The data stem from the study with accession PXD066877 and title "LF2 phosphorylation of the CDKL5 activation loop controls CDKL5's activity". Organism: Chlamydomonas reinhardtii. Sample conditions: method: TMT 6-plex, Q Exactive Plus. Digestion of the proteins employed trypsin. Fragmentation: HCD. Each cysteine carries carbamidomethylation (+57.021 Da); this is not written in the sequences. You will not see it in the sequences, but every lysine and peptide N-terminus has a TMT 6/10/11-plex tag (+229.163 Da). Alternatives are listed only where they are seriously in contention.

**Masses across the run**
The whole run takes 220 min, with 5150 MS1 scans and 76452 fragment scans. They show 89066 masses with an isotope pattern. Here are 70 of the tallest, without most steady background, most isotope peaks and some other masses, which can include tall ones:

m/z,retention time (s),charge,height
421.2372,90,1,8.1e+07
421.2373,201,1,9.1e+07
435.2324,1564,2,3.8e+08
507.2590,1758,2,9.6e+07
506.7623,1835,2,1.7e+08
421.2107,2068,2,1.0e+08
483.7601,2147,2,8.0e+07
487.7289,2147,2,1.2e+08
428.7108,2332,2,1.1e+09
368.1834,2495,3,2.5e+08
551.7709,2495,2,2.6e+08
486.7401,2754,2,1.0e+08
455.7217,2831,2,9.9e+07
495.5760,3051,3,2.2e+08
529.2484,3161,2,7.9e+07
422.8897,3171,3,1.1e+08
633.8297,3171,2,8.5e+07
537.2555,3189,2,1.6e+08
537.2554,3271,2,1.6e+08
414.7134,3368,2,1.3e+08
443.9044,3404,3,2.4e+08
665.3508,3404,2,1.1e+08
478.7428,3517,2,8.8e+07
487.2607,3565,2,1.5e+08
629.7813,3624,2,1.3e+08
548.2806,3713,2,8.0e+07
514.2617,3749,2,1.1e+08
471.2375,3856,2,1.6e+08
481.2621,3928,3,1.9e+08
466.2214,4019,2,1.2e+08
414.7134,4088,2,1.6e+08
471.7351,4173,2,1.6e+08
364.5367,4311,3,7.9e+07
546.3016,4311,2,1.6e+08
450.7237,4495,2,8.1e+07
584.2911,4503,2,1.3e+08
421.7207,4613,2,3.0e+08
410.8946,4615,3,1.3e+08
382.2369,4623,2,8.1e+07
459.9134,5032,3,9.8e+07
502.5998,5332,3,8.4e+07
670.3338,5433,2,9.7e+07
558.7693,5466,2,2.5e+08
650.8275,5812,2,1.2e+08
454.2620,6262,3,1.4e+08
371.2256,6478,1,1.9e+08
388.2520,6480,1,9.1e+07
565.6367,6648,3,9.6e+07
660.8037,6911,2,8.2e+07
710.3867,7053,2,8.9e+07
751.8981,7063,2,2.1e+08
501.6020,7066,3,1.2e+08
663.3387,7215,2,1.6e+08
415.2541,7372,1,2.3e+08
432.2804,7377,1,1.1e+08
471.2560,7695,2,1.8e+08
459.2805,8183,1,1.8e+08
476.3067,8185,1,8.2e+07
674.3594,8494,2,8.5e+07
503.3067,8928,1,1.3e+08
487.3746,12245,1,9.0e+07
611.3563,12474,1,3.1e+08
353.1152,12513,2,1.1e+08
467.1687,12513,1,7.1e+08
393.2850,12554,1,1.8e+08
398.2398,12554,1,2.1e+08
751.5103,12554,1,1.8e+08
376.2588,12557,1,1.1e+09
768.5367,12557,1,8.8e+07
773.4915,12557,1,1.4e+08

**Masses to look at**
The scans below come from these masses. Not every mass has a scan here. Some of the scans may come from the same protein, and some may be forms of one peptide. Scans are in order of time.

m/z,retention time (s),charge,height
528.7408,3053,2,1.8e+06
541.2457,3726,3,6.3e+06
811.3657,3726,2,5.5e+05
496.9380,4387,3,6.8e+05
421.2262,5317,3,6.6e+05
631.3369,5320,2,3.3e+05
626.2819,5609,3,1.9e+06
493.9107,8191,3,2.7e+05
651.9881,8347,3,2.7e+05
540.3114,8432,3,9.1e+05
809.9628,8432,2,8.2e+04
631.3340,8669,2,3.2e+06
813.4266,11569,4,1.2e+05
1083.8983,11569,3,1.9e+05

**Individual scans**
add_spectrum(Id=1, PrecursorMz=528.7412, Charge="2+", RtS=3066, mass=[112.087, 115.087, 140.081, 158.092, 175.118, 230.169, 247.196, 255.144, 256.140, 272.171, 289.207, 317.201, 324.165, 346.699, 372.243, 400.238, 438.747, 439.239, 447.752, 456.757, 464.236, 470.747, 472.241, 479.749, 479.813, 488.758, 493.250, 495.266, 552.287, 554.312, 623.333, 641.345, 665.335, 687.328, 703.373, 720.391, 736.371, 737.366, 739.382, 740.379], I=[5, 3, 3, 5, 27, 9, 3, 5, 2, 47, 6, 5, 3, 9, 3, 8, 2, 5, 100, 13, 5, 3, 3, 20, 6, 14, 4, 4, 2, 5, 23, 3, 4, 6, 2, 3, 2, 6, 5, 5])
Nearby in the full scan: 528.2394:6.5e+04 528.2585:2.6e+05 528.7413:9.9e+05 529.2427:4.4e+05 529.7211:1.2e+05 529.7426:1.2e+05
Rank 1: SM[Oxidation]PGS[Phospho]PR - moderate
Peaks accounted for:
immonium R-NH3 112.087
y1-NH3 158.092
y1 175.118
intact tag 230.169
y2-NH3 255.144
y2 272.171
a1 289.207
b1 317.201
b2-CH4SO 400.238
b2 464.236
parent-H3PO4++ 479.749
y5-H3PO4 495.266
b4-CH4SO 554.312
b5-H3PO4 687.328

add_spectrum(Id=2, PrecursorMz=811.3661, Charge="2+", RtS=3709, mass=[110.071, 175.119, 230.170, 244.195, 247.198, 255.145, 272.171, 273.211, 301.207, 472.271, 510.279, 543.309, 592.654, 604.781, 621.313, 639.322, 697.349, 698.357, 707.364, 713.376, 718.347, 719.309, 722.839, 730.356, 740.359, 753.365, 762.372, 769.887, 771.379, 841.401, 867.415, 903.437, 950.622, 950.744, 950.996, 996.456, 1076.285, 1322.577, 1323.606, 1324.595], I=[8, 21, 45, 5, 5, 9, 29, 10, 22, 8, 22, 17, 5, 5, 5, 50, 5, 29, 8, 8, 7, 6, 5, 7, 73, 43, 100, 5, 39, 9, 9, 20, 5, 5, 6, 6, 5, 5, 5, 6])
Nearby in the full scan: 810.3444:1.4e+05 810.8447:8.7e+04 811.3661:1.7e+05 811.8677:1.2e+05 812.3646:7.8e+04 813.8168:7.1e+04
Rank 1: AGGGATS[Phospho]GDEHTPR - low / AGGGAT[Phospho]SGDEHTPR - very low / AGGGATSGDEHT[Phospho]PR - very low
The site of the modification is ambiguous.
Peaks accounted for, assuming the first:
immonium H 110.071
y1 175.119
intact tag 230.170
y2-NH3 255.145
y2 272.171
a1 273.211
b1 301.207
b4 472.271
y4 510.279
b5 543.309
y5-H2O 621.313
y5 639.322
b7-H3PO4 713.376
parent-H3PO4++ 762.372

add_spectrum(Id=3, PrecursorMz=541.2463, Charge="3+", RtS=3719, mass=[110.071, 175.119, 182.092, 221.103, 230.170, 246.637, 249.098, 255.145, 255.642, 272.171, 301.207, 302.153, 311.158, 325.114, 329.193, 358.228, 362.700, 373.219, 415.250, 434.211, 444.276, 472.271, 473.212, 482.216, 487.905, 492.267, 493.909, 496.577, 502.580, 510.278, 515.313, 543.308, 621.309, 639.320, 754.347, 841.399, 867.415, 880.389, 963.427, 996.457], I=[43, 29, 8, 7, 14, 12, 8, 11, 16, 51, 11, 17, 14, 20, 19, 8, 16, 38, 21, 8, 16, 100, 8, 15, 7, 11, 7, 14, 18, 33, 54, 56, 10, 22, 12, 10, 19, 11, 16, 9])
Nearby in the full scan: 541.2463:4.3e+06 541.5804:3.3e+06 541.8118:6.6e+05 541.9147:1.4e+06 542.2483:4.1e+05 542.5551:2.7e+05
Rank 1: AGGGATS[Phospho]GDEHTPR - high / AGGGAT[Phospho]SGDEHTPR - very low
The site of the modification is ambiguous.
Peaks accounted for, assuming the first:
immonium H 110.071
y1 175.119
intact tag 230.170
y4-H2O++ 246.637
y2-NH3 255.145
y4++ 255.642
y2 272.171
b1 301.207
y5-H2O++ 311.158
b2 358.228
y3 373.219
b3 415.250
a4 444.276
b4 472.271
y4-H2O 492.267
y4 510.278
a5 515.313
b5 543.308
y5-H2O 621.309
y5 639.320
y6 754.347
y8-H3PO4 880.389

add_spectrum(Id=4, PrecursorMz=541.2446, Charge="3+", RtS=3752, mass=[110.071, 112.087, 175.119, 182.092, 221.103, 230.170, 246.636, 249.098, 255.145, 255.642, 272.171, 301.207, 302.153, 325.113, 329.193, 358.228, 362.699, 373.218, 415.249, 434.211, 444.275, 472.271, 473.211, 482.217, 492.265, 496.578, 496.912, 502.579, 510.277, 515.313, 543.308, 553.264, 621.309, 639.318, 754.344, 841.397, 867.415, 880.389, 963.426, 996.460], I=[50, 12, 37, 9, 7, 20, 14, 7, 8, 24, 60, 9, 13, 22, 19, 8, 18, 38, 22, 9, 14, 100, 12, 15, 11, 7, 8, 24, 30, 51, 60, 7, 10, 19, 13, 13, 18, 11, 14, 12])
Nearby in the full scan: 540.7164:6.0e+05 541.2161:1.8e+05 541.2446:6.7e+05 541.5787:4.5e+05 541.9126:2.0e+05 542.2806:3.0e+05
Same precursor as scan 3. Recurring here: that scan's b5, y1, y2, y3, y4, y4++, y5 and y6.
Rank 1: AGGGATS[Phospho]GDEHTPR - high / AGGGAT[Phospho]SGDEHTPR - very low
The site of the modification is ambiguous.
Peaks accounted for, assuming the first:
immonium H 110.071
immonium R-NH3 112.087
y1 175.119
intact tag 230.170
y4-H2O++ 246.636
y2-NH3 255.145
y4++ 255.642
y2 272.171
b1 301.207
b2 358.228
y3 373.218
b3 415.249
a4 444.275
b4 472.271
y4-H2O 492.265
y4 510.277
a5 515.313
b5 543.308
y5-H2O 621.309
y5 639.318
y6 754.344
y8-H3PO4 880.389

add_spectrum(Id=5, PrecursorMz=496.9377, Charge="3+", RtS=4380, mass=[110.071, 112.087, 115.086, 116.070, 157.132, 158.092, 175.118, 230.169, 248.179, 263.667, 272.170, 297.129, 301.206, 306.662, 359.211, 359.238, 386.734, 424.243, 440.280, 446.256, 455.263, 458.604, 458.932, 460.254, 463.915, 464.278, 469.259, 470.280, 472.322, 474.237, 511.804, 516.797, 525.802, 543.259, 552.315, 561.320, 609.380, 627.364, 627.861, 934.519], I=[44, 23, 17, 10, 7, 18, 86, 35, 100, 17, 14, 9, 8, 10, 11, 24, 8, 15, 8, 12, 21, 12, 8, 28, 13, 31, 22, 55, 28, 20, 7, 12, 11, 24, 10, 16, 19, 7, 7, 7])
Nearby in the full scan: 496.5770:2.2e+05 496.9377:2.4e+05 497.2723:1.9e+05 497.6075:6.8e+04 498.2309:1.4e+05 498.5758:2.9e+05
Rank 1: ARS[Phospho]QQHLAIR - very high
Peaks accounted for:
immonium H 110.071
immonium R-NH3 112.087
y1-NH3 158.092
y1 175.118
intact tag 230.169
b3-H3PO4++ 263.667
b1 301.206
y3 359.238
b2-NH3 440.280
b6-H3PO4++ 460.254
parent-H3PO4+++ 464.278
y4 472.322
b7-H3PO4++ 516.797
b8-H3PO4++ 552.315
y5 609.380
y8-H3PO4 934.519

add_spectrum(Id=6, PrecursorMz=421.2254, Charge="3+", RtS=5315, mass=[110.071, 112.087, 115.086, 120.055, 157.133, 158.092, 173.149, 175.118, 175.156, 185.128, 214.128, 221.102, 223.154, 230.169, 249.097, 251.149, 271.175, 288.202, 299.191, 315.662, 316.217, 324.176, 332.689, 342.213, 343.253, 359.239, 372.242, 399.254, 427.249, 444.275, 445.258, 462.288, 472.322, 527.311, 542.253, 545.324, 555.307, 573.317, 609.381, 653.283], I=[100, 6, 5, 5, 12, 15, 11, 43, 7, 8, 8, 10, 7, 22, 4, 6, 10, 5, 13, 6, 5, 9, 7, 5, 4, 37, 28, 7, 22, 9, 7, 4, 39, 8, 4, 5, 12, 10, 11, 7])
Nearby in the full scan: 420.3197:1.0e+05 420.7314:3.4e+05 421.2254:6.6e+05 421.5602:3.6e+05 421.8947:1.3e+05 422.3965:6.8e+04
Against scan 5, this peptide measures about 227.14 Da lighter. The peaks in common include scan 5's y1, y3, y4 and y5.
Rank 1: S[Phospho]QQHLAIR - very high
Peaks accounted for:
immonium H 110.071
immonium R-NH3 112.087
internal LA-CO 157.133
y1-NH3 158.092
y1 175.118
internal LA 185.128
internal HL-CO 223.154
intact tag 230.169
internal HL 251.149
y2-NH3 271.175
y2 288.202
y3-NH3 342.213
y3 359.239
b2-H3PO4 427.249
y4 472.322
b3-H3PO4 555.307
y5 609.381
b3 653.283

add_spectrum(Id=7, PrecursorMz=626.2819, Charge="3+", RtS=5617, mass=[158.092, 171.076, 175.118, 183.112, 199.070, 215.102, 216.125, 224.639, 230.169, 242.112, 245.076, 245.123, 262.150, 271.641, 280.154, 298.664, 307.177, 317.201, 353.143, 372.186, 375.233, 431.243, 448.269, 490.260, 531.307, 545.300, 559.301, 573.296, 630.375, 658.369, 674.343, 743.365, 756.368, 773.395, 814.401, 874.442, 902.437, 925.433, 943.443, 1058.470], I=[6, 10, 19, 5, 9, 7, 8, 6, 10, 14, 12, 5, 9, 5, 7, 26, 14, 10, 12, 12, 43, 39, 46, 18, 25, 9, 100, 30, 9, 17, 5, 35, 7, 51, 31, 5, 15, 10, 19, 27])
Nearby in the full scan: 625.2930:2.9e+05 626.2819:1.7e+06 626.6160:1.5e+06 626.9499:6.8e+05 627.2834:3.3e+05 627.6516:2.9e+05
Rank 1: no peptide assigned

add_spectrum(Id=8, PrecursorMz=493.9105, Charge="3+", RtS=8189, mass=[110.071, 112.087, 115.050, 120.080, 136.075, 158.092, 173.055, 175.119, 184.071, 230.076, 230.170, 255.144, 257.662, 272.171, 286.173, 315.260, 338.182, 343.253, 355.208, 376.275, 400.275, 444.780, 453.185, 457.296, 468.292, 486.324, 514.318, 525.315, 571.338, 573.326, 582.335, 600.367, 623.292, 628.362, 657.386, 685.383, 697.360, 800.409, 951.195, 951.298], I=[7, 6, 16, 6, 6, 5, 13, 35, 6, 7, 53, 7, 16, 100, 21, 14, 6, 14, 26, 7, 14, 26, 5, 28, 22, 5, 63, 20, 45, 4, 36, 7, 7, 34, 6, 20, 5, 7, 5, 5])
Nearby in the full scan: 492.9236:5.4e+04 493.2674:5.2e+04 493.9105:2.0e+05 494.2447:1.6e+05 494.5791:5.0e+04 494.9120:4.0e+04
Rank 1: LGGGGGGDGGLT[Phospho]PR - very high
Peaks accounted for:
immonium R-NH3 112.087
internal GG 115.050
y1-NH3 158.092
internal GD 173.055
y1 175.119
internal GGD 230.076
intact tag 230.170
y2-NH3 255.144
y2 272.171
a1 315.260
b1 343.253
y3-H3PO4 355.208
b2 400.275
y3 453.185
b3 457.296
y4-H3PO4 468.292
a4 486.324
b4 514.318
y5-H3PO4 525.315
b5 571.338
y6-H3PO4 582.335
a6 600.367
y5 623.292
b6 628.362
a7 657.386
b7 685.383
y7-H3PO4 697.360
b8 800.409

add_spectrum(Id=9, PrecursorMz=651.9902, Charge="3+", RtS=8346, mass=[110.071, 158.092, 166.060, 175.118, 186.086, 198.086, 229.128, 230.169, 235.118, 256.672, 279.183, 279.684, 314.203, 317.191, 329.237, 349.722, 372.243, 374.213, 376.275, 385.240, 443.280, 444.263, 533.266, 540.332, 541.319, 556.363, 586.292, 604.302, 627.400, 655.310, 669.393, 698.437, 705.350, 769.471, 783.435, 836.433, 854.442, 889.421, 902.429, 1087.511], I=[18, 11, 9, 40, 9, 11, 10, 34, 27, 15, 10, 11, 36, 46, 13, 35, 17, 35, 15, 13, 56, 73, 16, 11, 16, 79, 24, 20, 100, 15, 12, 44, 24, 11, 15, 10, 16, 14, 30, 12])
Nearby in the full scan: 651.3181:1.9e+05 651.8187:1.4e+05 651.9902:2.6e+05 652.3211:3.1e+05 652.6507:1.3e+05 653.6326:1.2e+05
Rank 1: AAAIAAAGGAGS[Phospho]ATATDAAR - high
Peaks accounted for:
y1-NH3 158.092
y1 175.118
internal AGG 186.086
y2-NH3 229.128
intact tag 230.169
y3 317.191
b2 372.243
b3 443.280
y5 533.266
b4 556.363
y6-H2O 586.292
y6 604.302
b5 627.400
b6 698.437
y7 705.350
b7 769.471
y10-H3PO4 902.429
y13-H3PO4 1087.511

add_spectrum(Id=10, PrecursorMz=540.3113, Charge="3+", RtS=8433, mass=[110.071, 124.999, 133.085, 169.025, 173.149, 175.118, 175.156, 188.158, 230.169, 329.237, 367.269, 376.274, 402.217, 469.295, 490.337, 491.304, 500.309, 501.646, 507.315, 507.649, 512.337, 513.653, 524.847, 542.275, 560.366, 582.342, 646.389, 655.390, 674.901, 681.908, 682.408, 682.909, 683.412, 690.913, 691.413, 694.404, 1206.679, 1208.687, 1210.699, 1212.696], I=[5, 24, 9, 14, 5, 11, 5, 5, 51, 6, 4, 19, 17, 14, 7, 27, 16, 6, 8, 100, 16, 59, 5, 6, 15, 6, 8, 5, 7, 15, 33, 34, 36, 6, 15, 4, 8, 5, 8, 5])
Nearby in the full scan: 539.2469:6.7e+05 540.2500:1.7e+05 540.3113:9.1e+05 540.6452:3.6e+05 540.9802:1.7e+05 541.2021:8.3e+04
Rank 1: GDAS[Phospho]FVKK - very high
Peaks accounted for:
intact tag 230.169
y2++ 367.269
y1 376.274
b2 402.217
y4++ 490.337
parent-H3PO4+++ 507.649
y5-H3PO4++ 524.847
b4-H3PO4 542.275
y6-H3PO4++ 560.366

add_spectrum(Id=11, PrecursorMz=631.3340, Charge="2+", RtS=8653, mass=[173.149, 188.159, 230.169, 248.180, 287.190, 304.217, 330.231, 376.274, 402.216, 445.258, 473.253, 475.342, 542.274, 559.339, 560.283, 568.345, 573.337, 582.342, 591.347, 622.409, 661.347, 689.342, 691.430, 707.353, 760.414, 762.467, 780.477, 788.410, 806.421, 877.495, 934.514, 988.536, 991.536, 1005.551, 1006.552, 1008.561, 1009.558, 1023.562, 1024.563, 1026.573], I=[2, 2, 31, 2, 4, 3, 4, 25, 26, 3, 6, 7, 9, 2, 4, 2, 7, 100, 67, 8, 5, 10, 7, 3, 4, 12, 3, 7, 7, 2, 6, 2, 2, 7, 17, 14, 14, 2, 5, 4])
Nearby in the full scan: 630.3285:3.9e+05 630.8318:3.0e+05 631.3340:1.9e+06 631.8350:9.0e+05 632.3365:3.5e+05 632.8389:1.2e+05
Rank 1: GDAS[Phospho]FVK - very high
Peaks accounted for:
intact tag 230.169
b1 287.190
y1 376.274
b2 402.216
a3 445.258
b3 473.253
y2 475.342
b4-H3PO4 542.274
parent-H3PO4++ 582.342
y3 622.409
b5-H3PO4 689.342
y4-H3PO4 691.430
y5-H3PO4 762.467
b6-H3PO4 788.410
y6-H3PO4 877.495

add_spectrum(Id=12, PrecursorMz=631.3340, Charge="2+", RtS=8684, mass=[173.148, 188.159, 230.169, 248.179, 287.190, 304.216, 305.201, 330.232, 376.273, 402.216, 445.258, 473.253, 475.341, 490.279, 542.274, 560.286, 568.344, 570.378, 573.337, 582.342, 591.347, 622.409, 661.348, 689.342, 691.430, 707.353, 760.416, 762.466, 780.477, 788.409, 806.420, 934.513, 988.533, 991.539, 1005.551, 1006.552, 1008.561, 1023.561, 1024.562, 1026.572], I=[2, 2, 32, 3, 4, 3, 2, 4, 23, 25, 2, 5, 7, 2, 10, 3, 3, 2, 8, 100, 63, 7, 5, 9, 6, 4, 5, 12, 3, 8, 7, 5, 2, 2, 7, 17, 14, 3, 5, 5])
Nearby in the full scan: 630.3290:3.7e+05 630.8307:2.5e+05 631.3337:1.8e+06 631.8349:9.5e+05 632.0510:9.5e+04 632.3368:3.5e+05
The same precursor as scan 11. Shared peaks include that scan's b1, b2, b3, y1, y2 and y3.
Rank 1: GDAS[Phospho]FVK - very high
Peaks accounted for:
intact tag 230.169
b1 287.190
y1 376.273
b2 402.216
a3 445.258
b3 473.253
y2 475.341
b4-H3PO4 542.274
parent-H3PO4++ 582.342
y3 622.409
b5-H3PO4 689.342
y4-H3PO4 691.430
y5-H3PO4 762.466
b6-H3PO4 788.409

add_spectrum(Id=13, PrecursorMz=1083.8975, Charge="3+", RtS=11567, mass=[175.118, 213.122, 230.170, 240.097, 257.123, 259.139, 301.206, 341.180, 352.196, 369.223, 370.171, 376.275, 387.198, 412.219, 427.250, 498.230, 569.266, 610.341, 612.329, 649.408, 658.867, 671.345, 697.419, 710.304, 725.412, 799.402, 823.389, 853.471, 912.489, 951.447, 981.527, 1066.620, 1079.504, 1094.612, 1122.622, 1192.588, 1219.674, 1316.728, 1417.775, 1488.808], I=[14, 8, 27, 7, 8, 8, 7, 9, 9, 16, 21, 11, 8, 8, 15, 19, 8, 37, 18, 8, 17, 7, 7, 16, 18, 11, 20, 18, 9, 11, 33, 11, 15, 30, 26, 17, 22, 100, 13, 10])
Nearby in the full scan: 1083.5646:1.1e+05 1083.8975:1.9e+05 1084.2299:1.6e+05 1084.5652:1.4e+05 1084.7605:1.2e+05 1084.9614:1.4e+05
Rank 1: AGS[Phospho]GGAIQQLPSGQQAATPPPLLQQSSPPR via the M+1 peak - very high
Peaks accounted for:
y1 175.118
intact tag 230.170
internal QQ 257.123
b1 301.206
internal AATP 341.180
y3-NH3 352.196
y3 369.223
internal PSGQ 370.171
b3-H3PO4 427.250
internal PSGQQ 498.230
internal PSGQQA 569.266
y11++ 610.341
b6-H3PO4 612.329
y12++ 658.867
y6 671.345
b6 710.304
b7-H3PO4 725.412
y7 799.402
b7 823.389
b8-H3PO4 853.471
y8 912.489
b8 951.447
b9-H3PO4 981.527
b9 1079.504
b10-H3PO4 1094.612
y10 1122.622
b10 1192.588
y11 1219.674
y12 1316.728
y13 1417.775
y14 1488.808

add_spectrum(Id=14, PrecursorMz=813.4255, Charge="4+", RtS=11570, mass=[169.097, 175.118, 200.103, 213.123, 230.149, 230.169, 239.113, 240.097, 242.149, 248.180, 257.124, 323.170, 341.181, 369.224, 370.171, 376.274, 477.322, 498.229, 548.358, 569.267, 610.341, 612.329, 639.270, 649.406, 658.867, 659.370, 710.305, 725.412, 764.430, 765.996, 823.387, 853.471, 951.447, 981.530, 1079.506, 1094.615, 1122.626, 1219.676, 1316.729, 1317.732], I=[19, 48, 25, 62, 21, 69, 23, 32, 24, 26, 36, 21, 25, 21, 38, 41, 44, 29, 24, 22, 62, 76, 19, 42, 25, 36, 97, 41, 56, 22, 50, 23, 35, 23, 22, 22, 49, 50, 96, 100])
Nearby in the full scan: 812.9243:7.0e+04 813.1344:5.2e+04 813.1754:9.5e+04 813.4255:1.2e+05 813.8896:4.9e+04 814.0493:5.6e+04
Rank 1: AGS[Phospho]GGAIQQLPSGQQAATPPPLLQQSSPPR via the M+2 peak - high
Peaks accounted for:
y1 175.118
internal QA 200.103
intact tag 230.169
internal IQ 242.149
internal QQ 257.124
internal AATP 341.181
y3 369.224
internal PSGQ 370.171
internal PSGQQ 498.229
internal PSGQQA 569.267
y11++ 610.341
b6-H3PO4 612.329
b5 639.270
y12++ 658.867
y12++ 13C 659.370
b6 710.305
b7-H3PO4 725.412
b7 823.387
b8-H3PO4 853.471
b8 951.447
b9-H3PO4 981.530
b9 1079.506
b10-H3PO4 1094.615
y10 1122.626
y11 1219.676
y12 1316.729
y12 13C 1317.732

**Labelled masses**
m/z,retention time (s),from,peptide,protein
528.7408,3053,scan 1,SM[Oxidation]PGS[Phospho]PR (uncertain),"Uncharacterized protein (A0A2K3DUC2), if the peptide is right"
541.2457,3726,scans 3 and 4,AGGGATS[Phospho]GDEHTPR (site uncertain),Uncharacterized protein (A0A2K3DUC2)
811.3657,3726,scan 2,AGGGATS[Phospho]GDEHTPR (site uncertain),Uncharacterized protein (A0A2K3DUC2)
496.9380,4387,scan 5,ARS[Phospho]QQHLAIR,Uncharacterized protein (A0A2K3DUC2)
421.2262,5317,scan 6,S[Phospho]QQHLAIR,Uncharacterized protein (A0A2K3DUC2)
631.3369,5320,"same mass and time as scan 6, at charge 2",S[Phospho]QQHLAIR,Uncharacterized protein (A0A2K3DUC2)
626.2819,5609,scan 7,unknown,-
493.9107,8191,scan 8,LGGGGGGDGGLT[Phospho]PR,Uncharacterized protein (A0A2K3DUC2)
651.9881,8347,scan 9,AAAIAAAGGAGS[Phospho]ATATDAAR,Uncharacterized protein (A0A2K3DUC2)
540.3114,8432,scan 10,GDAS[Phospho]FVKK,Uncharacterized protein (A0A2K3DUC2)
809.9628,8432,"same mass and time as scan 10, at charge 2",GDAS[Phospho]FVKK,Uncharacterized protein (A0A2K3DUC2)
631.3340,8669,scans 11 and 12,GDAS[Phospho]FVK,Uncharacterized protein (A0A2K3DUC2)
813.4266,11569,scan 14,AGS[Phospho]GGAIQQLPSGQQAATPPPLLQQSSPPR via the M+2 peak,Uncharacterized protein (A0A2K3DUC2)
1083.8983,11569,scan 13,AGS[Phospho]GGAIQQLPSGQQAATPPPLLQQSSPPR via the M+1 peak,Uncharacterized protein (A0A2K3DUC2)

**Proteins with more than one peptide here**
- Scans 2, 3, 4, 5, 6, 8, 9, 10, 11, 12, 13 and 14: 8 peptides of Uncharacterized protein (CHLRE_04g222550v5, A0A2K3DUC2). These scans cover residues 350-357, 855-874, 973-986, 1052-1061, 1134-1147 and 1781-1810 of its 2246 residues. Scan 1 may belong here too.